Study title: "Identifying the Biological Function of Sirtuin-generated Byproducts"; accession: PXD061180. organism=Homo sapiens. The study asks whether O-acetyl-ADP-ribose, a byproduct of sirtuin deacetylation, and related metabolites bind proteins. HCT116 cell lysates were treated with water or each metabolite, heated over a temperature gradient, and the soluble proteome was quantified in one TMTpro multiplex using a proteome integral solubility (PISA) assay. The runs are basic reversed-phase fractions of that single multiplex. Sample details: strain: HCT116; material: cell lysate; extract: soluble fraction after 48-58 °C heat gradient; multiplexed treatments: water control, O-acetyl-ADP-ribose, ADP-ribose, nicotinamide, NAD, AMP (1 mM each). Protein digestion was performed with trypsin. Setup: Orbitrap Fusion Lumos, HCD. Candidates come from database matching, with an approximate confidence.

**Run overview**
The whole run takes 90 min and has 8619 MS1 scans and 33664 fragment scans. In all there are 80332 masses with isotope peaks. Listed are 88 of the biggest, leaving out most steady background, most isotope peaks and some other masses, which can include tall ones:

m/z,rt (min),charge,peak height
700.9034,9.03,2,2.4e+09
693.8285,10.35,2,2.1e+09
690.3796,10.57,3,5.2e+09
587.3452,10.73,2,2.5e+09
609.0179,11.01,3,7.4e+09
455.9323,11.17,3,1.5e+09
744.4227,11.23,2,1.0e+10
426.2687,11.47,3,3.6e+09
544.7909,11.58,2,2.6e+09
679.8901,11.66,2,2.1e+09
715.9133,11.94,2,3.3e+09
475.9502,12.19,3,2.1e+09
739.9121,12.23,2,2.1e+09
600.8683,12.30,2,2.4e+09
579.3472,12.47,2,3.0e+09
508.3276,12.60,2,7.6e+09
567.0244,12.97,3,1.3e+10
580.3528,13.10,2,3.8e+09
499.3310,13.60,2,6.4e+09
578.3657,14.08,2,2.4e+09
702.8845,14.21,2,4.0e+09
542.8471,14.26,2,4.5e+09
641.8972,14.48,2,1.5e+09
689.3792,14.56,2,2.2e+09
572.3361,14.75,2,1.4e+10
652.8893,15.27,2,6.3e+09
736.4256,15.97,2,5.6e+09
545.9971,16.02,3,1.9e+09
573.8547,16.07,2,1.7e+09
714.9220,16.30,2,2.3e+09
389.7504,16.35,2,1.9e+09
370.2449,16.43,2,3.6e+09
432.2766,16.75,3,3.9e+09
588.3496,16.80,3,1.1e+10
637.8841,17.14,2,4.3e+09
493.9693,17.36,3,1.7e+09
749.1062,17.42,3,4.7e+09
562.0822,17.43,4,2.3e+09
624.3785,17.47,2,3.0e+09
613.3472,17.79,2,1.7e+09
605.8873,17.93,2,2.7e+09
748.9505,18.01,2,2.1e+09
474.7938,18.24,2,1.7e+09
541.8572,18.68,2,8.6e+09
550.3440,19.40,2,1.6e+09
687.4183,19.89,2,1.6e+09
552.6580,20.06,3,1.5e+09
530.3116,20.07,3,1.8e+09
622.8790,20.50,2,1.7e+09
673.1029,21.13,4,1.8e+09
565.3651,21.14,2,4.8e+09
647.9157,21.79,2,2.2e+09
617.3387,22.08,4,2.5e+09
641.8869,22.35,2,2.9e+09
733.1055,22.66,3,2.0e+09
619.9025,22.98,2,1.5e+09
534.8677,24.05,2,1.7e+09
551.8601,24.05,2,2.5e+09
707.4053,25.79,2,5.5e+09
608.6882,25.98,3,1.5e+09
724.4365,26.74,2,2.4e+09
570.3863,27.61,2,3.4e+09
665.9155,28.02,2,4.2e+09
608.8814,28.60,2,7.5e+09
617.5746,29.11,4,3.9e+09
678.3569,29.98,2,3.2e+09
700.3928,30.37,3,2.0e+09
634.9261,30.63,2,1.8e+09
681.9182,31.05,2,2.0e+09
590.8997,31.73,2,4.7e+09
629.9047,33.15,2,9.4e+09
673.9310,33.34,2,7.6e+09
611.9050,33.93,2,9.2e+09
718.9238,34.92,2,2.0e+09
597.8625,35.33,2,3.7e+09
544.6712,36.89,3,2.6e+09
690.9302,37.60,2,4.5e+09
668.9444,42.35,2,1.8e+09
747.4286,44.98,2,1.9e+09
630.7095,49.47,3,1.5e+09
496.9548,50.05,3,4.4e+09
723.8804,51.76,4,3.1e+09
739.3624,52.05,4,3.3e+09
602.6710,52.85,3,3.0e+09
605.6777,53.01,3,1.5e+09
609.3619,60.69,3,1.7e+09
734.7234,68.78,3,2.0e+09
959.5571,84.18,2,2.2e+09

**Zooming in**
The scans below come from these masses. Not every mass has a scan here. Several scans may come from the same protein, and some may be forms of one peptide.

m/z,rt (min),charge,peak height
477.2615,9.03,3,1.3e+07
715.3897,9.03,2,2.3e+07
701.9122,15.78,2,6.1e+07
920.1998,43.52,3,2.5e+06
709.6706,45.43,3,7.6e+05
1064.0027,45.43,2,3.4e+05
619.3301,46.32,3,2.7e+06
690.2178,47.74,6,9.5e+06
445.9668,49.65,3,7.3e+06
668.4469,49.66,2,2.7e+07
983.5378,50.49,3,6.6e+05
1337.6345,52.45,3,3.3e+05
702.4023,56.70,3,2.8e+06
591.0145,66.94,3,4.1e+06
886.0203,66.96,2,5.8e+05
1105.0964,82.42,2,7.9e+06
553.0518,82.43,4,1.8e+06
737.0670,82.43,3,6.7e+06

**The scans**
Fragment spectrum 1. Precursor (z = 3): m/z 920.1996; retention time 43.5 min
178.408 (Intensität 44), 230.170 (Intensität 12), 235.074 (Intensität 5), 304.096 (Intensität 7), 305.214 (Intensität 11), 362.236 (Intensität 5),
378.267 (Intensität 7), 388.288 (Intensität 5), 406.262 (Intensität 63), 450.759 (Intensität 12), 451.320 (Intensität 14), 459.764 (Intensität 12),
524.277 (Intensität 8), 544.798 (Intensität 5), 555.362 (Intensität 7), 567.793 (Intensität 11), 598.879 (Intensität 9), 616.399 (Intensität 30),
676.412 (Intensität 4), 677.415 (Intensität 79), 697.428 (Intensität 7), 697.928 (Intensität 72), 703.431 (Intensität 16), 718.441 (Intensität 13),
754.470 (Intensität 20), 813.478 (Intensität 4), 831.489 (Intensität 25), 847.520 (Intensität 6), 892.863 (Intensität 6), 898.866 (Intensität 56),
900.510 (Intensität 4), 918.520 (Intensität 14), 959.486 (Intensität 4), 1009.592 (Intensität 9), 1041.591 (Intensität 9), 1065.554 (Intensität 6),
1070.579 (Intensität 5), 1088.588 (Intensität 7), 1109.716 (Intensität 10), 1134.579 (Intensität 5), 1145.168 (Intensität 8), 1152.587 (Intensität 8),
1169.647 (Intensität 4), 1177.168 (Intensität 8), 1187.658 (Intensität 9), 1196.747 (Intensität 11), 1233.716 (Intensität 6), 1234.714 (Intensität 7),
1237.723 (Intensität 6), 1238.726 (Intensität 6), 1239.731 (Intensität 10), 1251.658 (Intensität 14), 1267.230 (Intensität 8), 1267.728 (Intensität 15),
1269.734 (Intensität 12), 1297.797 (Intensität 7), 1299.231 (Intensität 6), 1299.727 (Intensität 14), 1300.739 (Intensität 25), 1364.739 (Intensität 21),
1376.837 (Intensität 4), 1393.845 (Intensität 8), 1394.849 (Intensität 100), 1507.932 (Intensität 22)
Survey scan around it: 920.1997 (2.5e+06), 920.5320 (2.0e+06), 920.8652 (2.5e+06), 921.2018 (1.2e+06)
Sequences that fit:
1. [+304.2071]-TPLSQSM[+15.9949]SVLPTSK[+304.2071]PEK[+304.2071] (0.99)
Fragment assignments: 1394.849: y_7, 677.415: y_3, 697.928: y_7^2, 406.262: b_1, 898.866: precursor-CH4SO^3, 616.399: b_3, 831.489: b_5, 1300.739: b_10-CH4SO, 1507.932: y_8, 1364.739: b_10, 754.470: y_8^2, 703.431: b_4, 451.320: y_1, 1251.658: b_9, 918.520: b_6, 718.441: int(PTSK[+304.2071]), 305.214: whole tag, 1196.747: y_5, 1109.716: y_4, 1041.591: b_14^2, 1187.658: b_9-CH4SO, 598.879: y_5^2, 1177.168: y_16^2, 1145.168: y_16-CH4SO^2, 1152.587: b_8, 555.362: y_4^2, 1297.797: y_6, 378.267: a_1, 1088.588: b_8-CH4SO, 847.520: y_10^2, 1065.554: b_7, 1134.579: b_8-H2O, 235.074: int(SM[+15.9949]), 1376.837: y_7-H2O, 813.478: b_5-H2O, 900.510: b_6-H2O

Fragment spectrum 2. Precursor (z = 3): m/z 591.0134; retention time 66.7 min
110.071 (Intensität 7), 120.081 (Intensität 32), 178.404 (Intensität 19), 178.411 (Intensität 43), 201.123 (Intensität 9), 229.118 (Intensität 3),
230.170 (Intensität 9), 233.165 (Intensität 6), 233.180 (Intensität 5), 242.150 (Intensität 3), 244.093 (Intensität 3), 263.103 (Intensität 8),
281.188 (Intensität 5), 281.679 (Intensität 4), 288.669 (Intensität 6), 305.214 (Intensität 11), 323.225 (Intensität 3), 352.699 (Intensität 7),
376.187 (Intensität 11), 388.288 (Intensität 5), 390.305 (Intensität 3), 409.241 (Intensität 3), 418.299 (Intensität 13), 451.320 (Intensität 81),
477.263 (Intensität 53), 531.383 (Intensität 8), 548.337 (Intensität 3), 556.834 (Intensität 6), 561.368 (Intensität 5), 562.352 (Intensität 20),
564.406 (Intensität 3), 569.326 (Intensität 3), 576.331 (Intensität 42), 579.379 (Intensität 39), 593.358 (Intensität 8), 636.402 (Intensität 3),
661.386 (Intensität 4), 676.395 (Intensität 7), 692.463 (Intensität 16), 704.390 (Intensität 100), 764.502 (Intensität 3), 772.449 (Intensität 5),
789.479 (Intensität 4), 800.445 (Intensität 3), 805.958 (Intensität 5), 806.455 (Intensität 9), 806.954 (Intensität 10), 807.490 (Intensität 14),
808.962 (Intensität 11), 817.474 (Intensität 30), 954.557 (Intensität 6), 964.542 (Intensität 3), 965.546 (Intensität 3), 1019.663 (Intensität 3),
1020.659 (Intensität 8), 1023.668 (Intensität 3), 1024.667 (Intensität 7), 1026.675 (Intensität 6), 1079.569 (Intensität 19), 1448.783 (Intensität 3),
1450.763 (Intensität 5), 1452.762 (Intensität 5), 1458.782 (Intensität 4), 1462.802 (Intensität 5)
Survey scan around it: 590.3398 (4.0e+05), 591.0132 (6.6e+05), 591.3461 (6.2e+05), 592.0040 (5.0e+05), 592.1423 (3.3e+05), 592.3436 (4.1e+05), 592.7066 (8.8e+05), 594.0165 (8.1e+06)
Sequences that fit:
1. [+304.2071]-GDVQLFDLQK[+304.2071] (0.99)
Fragment assignments: 704.390: b_4, 451.320: y_1, 477.263: b_2, 576.331: b_3, 579.379: y_2, 120.081: imm. F, 817.474: b_5, 562.352: y_2-NH3, 1079.569: b_7, 692.463: y_3, 807.490: y_4, 305.214: whole tag, 376.187: int(LFD), 201.123: int(DL-CO), 263.103: int(FD), 676.395: a_4, 954.557: y_5, 561.368: y_2-H2O, 281.679: y_2-NH3^2, 789.479: y_4-H2O, 800.445: b_5-NH3, 242.150: int(QL), 965.546: b_6 iso1, 964.542: b_6, 229.118: int(DL), 548.337: a_3

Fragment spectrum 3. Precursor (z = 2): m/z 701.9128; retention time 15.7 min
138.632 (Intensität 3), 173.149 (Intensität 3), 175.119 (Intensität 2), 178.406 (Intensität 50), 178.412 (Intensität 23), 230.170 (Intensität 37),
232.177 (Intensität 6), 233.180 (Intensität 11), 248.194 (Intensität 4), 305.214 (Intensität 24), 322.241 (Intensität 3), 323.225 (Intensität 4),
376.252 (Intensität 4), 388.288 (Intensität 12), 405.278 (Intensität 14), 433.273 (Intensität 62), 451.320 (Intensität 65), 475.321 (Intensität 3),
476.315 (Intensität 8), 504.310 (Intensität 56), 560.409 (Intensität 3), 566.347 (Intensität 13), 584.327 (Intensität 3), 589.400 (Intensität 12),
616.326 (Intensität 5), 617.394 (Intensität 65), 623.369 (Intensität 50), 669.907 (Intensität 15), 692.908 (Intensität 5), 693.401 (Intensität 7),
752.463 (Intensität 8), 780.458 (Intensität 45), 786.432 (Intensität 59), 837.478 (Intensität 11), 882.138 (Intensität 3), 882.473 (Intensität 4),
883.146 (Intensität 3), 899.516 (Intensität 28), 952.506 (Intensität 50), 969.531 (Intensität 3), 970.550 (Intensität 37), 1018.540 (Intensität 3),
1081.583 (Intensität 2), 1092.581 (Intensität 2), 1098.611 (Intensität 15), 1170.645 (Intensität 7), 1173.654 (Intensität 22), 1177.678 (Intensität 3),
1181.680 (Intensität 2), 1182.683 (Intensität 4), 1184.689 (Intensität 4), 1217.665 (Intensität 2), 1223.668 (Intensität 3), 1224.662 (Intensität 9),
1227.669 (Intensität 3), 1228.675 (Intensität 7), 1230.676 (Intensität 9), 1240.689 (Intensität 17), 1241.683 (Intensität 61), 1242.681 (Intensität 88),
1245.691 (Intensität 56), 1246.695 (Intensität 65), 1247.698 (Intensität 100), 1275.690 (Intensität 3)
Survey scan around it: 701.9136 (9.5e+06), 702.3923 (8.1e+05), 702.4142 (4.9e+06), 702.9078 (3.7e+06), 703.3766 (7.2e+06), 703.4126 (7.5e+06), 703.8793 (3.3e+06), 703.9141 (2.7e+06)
Sequences that fit:
1. [+304.2071]-QALYGDK[+304.2071] (0.99)
Fragment assignments: 617.394: b_3, 451.320: y_1, 433.273: b_1, 786.432: y_4, 504.310: b_2, 623.369: y_3, 952.506: b_6, 780.458: b_4, 970.550: y_6, 899.516: y_5, 305.214: whole tag, 405.278: a_1, 566.347: y_2, 589.400: a_3, 837.478: b_5, 752.463: a_4, 476.315: a_2, 693.401: precursor-NH3^2, 692.908: precursor-H2O^2

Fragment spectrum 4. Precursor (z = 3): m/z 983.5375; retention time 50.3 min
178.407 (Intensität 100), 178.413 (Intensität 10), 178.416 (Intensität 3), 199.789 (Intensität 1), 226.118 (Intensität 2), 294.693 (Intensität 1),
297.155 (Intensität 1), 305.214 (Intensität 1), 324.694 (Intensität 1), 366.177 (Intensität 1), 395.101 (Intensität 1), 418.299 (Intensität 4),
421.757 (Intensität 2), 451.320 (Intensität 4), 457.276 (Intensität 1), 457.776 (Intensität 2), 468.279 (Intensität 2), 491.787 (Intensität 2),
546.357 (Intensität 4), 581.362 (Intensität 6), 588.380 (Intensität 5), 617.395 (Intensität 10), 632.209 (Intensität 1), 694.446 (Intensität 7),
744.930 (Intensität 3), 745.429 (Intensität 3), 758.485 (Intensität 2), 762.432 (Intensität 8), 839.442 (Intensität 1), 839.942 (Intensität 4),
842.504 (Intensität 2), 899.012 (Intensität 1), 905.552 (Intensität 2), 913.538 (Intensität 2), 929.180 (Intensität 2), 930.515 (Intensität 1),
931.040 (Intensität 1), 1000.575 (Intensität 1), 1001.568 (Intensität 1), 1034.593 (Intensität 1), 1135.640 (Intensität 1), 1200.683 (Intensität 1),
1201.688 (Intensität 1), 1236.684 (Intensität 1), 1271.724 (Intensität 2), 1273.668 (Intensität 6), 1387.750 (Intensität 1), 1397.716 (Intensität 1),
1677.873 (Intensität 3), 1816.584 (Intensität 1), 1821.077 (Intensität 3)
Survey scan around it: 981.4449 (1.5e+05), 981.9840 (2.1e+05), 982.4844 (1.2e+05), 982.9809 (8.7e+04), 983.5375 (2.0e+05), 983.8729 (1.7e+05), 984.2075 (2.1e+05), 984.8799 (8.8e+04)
Sequences that fit:
1. [+304.2071]-LQAPQASVTAPSEQTTEFGIHK[+304.2071] (0.99)
Fragment assignments: 617.395: b_3, 588.380: y_2, 546.357: b_2, 418.299: b_1, 451.320: y_1, 1677.873: y_12, 758.485: y_4, 1271.724: b_10, 842.504: b_5, 905.552: y_5, 913.538: b_6, 1034.593: y_6, 1201.688: b_9 iso1, 1135.640: y_7, 297.155: int(QAP), 1236.684: y_8, 294.693: y_2^2, 1200.683: b_9, 839.442: y_12^2, 1000.575: b_7, 305.214: whole tag

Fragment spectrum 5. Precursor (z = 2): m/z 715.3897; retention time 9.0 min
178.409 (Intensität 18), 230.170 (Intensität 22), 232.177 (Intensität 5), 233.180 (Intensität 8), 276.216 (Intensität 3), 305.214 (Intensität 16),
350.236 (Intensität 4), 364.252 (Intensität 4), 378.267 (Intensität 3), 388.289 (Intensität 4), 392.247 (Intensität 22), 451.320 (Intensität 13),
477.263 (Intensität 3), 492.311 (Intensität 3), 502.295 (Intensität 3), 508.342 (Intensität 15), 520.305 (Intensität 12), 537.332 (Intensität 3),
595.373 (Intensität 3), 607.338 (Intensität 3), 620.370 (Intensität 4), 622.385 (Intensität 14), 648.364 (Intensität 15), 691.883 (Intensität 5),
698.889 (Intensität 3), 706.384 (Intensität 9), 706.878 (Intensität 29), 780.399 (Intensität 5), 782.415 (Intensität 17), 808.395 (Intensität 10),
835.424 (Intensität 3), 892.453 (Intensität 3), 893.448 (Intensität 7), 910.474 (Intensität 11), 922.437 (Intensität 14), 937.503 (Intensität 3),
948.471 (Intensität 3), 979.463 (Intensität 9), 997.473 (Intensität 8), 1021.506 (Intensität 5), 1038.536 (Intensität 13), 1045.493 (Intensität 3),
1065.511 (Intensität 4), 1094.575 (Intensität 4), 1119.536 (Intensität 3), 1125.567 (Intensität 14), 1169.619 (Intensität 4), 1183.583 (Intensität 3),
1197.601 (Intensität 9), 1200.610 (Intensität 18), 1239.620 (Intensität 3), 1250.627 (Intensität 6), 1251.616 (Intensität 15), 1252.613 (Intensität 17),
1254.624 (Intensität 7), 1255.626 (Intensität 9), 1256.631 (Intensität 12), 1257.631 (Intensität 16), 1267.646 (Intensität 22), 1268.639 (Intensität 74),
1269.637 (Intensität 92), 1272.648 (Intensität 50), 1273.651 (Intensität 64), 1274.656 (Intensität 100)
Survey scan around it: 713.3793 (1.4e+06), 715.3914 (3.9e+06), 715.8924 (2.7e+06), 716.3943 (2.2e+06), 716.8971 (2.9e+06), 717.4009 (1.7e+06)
Sequences that fit:
1. [+304.2071]-SQQC[+57.0215]NGK[+304.2071] (0.99)
Fragment assignments: 706.878: precursor-NH3^2, 392.247: b_1, 782.415: y_4, 305.214: whole tag, 648.364: b_3, 508.342: y_2, 922.437: b_5, 622.385: y_3, 1038.536: y_6, 451.320: y_1, 520.305: b_2, 910.474: y_5, 808.395: b_4, 979.463: b_6, 706.384: precursor-H2O^2, 893.448: y_5-NH3, 1021.506: y_6-NH3, 780.399: a_4, 620.370: a_3, 364.252: a_1, 502.295: b_2-H2O, 492.311: a_2

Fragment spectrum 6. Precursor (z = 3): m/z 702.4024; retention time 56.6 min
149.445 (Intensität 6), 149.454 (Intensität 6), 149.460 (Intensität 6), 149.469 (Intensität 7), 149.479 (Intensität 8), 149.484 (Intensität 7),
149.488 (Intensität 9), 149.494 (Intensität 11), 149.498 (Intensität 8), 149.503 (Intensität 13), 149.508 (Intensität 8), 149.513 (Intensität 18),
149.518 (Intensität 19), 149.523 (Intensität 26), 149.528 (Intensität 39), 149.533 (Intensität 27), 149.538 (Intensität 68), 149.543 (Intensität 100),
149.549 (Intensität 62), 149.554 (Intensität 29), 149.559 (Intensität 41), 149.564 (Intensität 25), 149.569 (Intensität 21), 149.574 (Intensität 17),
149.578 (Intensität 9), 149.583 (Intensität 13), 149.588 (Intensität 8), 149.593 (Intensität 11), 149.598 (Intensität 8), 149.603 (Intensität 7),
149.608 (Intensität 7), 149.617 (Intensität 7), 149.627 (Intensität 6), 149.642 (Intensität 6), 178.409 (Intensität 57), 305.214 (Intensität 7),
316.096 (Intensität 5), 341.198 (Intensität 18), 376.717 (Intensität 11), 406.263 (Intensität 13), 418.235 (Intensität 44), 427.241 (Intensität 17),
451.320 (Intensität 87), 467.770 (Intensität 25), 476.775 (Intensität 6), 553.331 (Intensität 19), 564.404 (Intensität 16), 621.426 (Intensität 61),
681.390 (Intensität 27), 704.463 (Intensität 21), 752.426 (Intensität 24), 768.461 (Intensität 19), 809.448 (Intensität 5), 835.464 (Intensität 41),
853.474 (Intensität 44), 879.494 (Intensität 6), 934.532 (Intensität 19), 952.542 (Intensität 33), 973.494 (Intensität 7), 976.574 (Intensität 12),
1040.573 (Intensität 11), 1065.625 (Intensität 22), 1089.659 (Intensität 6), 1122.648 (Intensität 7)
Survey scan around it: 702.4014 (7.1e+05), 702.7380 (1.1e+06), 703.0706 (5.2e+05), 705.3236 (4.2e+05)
Sequences that fit:
1. [+304.2071]-TFQATVLGSQM[+15.9949]GLK[+304.2071] (0.99)
Fragment assignments: 451.320: y_1, 621.426: y_3, 853.474: b_5, 835.464: b_5-H2O, 952.542: b_6, 681.390: b_3, 752.426: b_4, 1065.625: b_7, 704.463: y_4-CH4SO, 768.461: y_4, 553.331: b_2, 934.532: b_6-H2O, 564.404: y_2, 406.263: b_1, 976.574: y_7-CH4SO, 1040.573: y_7, 1122.648: b_8, 305.214: whole tag, 1089.659: y_8-CH4SO, 879.494: y_5-NH3

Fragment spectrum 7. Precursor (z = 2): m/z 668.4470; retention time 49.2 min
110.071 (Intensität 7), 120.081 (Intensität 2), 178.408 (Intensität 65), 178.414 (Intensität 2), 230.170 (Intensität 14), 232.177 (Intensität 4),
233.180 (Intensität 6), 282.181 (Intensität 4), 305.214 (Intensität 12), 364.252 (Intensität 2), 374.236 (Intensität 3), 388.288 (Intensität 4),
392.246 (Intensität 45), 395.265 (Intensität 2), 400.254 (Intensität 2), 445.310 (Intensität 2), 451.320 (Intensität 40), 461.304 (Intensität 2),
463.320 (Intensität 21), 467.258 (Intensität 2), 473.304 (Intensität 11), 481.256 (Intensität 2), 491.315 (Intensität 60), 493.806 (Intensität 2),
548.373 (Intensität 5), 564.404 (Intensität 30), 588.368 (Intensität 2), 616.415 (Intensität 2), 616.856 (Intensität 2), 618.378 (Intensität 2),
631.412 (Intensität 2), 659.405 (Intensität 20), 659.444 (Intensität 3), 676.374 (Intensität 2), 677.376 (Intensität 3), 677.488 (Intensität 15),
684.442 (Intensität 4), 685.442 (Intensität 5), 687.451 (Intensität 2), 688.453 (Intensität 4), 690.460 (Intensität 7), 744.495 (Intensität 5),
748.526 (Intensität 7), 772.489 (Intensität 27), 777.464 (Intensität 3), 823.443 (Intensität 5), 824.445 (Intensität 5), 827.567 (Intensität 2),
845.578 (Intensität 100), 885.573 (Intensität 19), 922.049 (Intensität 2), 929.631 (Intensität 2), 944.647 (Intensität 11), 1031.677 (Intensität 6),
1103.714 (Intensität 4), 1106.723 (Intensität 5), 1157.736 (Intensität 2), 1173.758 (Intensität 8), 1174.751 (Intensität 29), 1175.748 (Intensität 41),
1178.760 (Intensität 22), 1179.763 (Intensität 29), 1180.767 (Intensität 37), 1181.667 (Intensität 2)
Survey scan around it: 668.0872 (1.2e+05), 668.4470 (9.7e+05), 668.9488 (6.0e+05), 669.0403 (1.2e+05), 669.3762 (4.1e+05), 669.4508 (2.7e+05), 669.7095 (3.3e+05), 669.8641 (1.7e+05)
Sequences that fit:
1. [+304.2071]-SVPAILK[+304.2071] (0.99)
Fragment assignments: 845.578: y_5, 491.315: b_2, 392.246: b_1, 451.320: y_1, 564.404: y_2, 772.489: b_5, 463.320: a_2, 659.405: b_4, 885.573: b_6, 677.488: y_3, 305.214: whole tag, 944.647: y_6, 473.304: b_2-H2O, 748.526: y_4, 744.495: a_5, 282.181: int(PAI), 659.444: precursor-H2O^2, 364.252: a_1, 395.265: int(PAIL), 588.368: b_3, 631.412: a_4

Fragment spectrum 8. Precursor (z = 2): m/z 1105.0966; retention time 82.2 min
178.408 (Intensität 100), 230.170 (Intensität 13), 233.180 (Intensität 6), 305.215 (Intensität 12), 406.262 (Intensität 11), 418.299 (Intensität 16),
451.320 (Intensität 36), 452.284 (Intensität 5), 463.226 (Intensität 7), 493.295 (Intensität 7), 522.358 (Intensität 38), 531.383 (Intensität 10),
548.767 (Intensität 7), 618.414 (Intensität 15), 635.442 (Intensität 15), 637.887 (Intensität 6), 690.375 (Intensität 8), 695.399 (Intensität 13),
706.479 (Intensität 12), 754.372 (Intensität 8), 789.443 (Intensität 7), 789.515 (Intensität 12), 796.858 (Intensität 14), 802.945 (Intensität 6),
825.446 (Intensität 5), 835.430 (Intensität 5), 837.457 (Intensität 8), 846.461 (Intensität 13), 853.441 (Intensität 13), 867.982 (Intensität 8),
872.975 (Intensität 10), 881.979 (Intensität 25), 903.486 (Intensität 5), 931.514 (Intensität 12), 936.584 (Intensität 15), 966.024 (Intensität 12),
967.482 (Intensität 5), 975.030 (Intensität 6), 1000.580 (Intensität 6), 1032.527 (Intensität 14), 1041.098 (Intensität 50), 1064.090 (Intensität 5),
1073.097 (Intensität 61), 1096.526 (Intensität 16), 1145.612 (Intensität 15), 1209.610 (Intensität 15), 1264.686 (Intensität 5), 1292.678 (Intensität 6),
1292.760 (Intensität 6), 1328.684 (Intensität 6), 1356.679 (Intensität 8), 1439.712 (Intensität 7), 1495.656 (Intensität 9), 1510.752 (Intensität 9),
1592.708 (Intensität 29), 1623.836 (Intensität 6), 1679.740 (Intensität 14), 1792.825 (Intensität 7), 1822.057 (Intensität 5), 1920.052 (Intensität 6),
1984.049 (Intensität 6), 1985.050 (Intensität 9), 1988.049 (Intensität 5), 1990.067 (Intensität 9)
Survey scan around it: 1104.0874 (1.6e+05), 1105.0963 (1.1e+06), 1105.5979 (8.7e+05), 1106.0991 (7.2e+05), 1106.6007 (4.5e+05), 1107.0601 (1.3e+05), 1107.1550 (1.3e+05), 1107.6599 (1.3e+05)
Sequences that fit:
1. [+304.2071]-TSM[+15.9949]NVNEIFM[+15.9949]AIAK[+304.2071] (0.99)
Fragment assignments: 1073.097: precursor-CH4SO^2, 522.358: y_2, 451.320: y_1, 1096.526: b_7, 936.584: y_6-CH4SO, 635.442: y_3, 1145.612: b_8-CH4SO, 618.414: y_3-NH3, 1209.610: b_8, 1032.527: b_7-CH4SO, 853.441: b_5, 706.479: y_4, 305.215: whole tag, 789.515: y_5-CH4SO, 406.262: b_1, 1510.752: b_11-CH4SO, 690.375: b_4-CH4SO, 1356.679: b_9, 754.372: b_4, 789.443: b_5-CH4SO, 1439.712: b_10-CH4SO, 493.295: b_2, 1328.684: a_9, 1292.678: b_9-CH4SO, 1292.760: y_9-CH4SO, 1000.580: y_6, 1623.836: b_12-CH4SO, 835.430: b_5-H2O, 903.486: b_6-CH4SO, 967.482: b_6, 825.446: a_5

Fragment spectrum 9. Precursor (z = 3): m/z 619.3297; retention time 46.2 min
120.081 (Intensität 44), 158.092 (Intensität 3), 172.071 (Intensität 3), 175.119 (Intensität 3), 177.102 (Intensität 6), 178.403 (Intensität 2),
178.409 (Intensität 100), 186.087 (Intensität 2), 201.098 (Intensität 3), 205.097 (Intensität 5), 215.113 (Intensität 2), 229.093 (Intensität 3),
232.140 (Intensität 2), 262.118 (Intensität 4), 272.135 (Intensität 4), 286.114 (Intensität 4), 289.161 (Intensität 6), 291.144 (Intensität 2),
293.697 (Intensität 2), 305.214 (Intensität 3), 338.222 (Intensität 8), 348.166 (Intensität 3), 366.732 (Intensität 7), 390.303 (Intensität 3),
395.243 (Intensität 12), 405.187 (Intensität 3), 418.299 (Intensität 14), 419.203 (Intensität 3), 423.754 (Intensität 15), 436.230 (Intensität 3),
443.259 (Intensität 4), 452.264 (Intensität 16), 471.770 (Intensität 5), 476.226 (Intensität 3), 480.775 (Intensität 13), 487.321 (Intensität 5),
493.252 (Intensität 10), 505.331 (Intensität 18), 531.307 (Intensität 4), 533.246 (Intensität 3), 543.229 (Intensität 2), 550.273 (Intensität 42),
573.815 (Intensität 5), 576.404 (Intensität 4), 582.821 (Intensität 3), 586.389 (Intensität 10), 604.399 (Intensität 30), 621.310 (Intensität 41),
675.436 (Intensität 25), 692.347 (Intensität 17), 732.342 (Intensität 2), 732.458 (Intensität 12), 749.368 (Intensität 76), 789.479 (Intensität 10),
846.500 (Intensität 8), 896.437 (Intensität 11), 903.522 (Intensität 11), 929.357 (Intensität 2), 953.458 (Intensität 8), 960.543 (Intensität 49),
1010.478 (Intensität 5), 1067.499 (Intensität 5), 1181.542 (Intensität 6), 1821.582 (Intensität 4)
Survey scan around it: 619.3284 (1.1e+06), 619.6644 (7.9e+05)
Sequences that fit:
1. [+304.2071]-ISVAGGGGGFGAAGGFGGR (0.99)
Fragment assignments: 749.368: y_9, 960.543: b_9, 120.081: imm. F, 550.273: y_6, 621.310: y_7, 604.399: b_3, 675.436: b_4, 505.331: b_2, 692.347: y_8, 418.299: b_1, 732.458: b_5, 896.437: y_10, 903.522: b_8, 789.479: b_6, 493.252: y_5, 586.389: b_3-H2O, 953.458: y_11, 846.500: b_7, 289.161: y_3, 177.102: int(GF-CO), 1181.542: y_15, 487.321: b_2-H2O, 1010.478: y_12, 205.097: int(GF), 1067.499: y_13, 272.135: y_3-NH3, 576.404: a_3, 262.118: int(GGF), 229.093: int(GGGG), 390.303: a_1, 172.071: int(GGG), 419.203: y_4-NH3, 158.092: y_1-NH3, 175.119: y_1, 476.226: y_5-NH3, 533.246: y_6-NH3, 436.230: y_4, 305.214: whole tag, 732.342: y_9-NH3, 215.113: y_2-NH3, 186.087: int(AGG), 232.140: y_2

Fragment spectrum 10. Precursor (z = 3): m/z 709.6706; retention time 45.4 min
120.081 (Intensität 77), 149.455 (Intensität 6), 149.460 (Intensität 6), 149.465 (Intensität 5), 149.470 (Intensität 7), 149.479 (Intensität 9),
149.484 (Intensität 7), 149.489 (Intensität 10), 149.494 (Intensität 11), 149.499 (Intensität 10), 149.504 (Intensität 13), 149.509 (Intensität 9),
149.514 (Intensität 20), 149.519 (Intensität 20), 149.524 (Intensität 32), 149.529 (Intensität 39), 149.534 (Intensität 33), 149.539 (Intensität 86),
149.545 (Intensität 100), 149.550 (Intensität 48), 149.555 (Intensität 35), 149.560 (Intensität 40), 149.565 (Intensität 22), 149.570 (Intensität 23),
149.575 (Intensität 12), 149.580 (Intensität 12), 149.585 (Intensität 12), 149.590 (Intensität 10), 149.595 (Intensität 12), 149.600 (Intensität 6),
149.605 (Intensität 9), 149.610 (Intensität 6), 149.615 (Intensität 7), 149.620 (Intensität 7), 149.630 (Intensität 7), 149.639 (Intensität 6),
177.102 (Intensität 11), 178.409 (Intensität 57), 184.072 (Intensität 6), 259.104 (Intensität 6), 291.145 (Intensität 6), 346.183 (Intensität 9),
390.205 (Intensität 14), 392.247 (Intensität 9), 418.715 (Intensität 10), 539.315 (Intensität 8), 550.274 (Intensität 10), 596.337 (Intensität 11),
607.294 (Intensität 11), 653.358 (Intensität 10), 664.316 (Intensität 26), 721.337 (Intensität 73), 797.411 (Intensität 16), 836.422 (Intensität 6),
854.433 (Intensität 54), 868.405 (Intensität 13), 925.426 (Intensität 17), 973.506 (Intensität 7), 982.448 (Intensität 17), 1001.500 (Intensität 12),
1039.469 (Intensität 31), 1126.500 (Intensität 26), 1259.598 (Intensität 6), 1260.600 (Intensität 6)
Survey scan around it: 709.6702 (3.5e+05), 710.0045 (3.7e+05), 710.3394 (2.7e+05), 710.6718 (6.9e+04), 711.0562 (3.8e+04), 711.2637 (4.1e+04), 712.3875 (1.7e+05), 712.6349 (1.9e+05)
Sequences that fit:
1. [+304.2071]-SFGGGSGFSGGGFGGGGFGGGR (0.99)
Fragment assignments: 120.081: imm. F, 721.337: y_9, 854.433: b_7, 1039.469: y_13, 1126.500: y_14, 664.316: y_8, 982.448: y_12, 925.426: y_11, 797.411: b_6, 868.405: y_10, 1001.500: b_8, 596.337: b_3, 607.294: y_7, 653.358: b_4, 550.274: y_6, 392.247: b_1, 346.183: y_4, 539.315: b_2, 973.506: a_8, 836.422: b_7-H2O, 1260.600: b_12 iso1, 259.104: int(GGGS), 1259.598: b_12

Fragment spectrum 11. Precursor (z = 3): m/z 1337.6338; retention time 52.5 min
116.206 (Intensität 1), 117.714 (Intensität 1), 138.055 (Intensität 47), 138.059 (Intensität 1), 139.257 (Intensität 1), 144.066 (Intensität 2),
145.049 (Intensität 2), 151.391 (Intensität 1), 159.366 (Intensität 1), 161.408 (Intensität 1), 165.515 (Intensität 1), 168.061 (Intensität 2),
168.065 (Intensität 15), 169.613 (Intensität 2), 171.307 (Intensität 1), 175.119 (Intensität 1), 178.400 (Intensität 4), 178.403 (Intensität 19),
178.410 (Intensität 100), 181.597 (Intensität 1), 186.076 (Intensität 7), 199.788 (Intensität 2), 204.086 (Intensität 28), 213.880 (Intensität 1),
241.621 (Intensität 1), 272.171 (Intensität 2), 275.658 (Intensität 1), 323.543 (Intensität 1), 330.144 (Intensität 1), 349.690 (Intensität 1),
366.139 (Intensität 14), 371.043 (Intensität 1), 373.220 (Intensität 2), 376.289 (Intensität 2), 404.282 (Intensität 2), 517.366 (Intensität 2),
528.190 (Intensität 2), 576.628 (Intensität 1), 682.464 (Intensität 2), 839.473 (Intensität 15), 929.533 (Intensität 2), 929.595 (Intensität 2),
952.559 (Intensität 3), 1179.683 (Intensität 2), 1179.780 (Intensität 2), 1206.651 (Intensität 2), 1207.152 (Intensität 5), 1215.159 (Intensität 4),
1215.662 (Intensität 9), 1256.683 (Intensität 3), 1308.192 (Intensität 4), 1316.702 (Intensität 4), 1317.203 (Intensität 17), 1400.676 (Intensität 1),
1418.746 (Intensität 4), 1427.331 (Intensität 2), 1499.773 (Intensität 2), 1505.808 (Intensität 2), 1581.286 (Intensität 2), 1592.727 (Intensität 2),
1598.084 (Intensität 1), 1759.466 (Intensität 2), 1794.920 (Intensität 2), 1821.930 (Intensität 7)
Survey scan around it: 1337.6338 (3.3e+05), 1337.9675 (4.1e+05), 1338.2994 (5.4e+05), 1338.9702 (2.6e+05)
Sequences that fit:
1. [+304.2071]-VIN[+1581.5551]QTTC[+57.0215]ENLLPQQITPR (0.90)
Fragment assignments: 138.055: HexNAc fragment oxonium, 204.086: HexNAc oxonium, 839.473: y_7, 168.065: HexNAc-2H2O oxonium, 366.139: HexHexNAc oxonium, 1215.662: Y0^2 iso1, 186.076: HexNAc-H2O oxonium, 1316.702: Y1^2, 1215.159: Y0^2, 952.559: y_8, 404.282: b_1, 528.190: Hex2HexNAc oxonium, 1179.683: y_10, 373.220: y_3, 517.366: b_2, 144.066: HexNAc fragment oxonium, 272.171: y_2, 376.289: a_1, 175.119: y_1

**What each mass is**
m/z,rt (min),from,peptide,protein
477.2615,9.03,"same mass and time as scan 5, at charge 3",[+304.2071]-SQQC[+57.0215]NGK[+304.2071],ST14
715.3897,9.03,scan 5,[+304.2071]-SQQC[+57.0215]NGK[+304.2071],ST14
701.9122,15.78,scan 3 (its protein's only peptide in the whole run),[+304.2071]-QALYGDK[+304.2071],RPRD1A (rests on one peptide)
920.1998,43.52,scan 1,[+304.2071]-TPLSQSM[+15.9949]SVLPTSK[+304.2071]PEK[+304.2071],RAB11FIP1
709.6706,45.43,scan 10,[+304.2071]-SFGGGSGFSGGGFGGGGFGGGR,"KRT2 (or a close relative), a contaminant"
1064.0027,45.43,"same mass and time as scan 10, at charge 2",[+304.2071]-SFGGGSGFSGGGFGGGGFGGGR,"KRT2 (or a close relative), a contaminant"
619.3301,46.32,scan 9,[+304.2071]-ISVAGGGGGFGAAGGFGGR,"KRT2 (or a close relative), a contaminant"
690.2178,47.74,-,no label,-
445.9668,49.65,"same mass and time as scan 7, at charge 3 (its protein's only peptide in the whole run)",[+304.2071]-SVPAILK[+304.2071],NQO2 (rests on one peptide)
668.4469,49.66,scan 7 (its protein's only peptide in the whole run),[+304.2071]-SVPAILK[+304.2071],NQO2 (rests on one peptide)
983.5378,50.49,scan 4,[+304.2071]-LQAPQASVTAPSEQTTEFGIHK[+304.2071],RAB11FIP1
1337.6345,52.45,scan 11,[+304.2071]-VIN[+1581.5551]QTTC[+57.0215]ENLLPQQITPR,ST14
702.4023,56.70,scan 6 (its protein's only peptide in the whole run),[+304.2071]-TFQATVLGSQM[+15.9949]GLK[+304.2071],TMEM219 (rests on one peptide)
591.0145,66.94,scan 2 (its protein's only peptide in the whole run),[+304.2071]-GDVQLFDLQK[+304.2071],DYNC2I2 (rests on one peptide)
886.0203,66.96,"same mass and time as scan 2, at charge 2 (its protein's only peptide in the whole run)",[+304.2071]-GDVQLFDLQK[+304.2071],DYNC2I2 (rests on one peptide)
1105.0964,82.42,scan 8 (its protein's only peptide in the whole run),[+304.2071]-TSM[+15.9949]NVNEIFM[+15.9949]AIAK[+304.2071],RAB5A (rests on one peptide)
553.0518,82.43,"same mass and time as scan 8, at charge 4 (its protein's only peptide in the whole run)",[+304.2071]-TSM[+15.9949]NVNEIFM[+15.9949]AIAK[+304.2071],RAB5A (rests on one peptide)
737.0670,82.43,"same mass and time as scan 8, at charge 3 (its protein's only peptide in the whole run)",[+304.2071]-TSM[+15.9949]NVNEIFM[+15.9949]AIAK[+304.2071],RAB5A (rests on one peptide)

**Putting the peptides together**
- Scans 1 and 4: 2 peptides of Rab11 family-interacting protein 1 (RAB11FIP1, Q6WKZ4). These scans cover residues 229-245 and 1032-1053 of its 1283 residues.
- Scans 5 and 11: 2 peptides of Suppressor of tumorigenicity 14 protein (ST14, Q9Y5Y6). These scans cover residues 541-547 and 770-787 of its 855 residues.
- Scans 9 and 10: 2 peptides of Keratin, type II cytoskeletal 2 epidermal (KRT2, P35908), a common contaminant. These scans cover residues 74-92 and 101-122 of its 639 residues.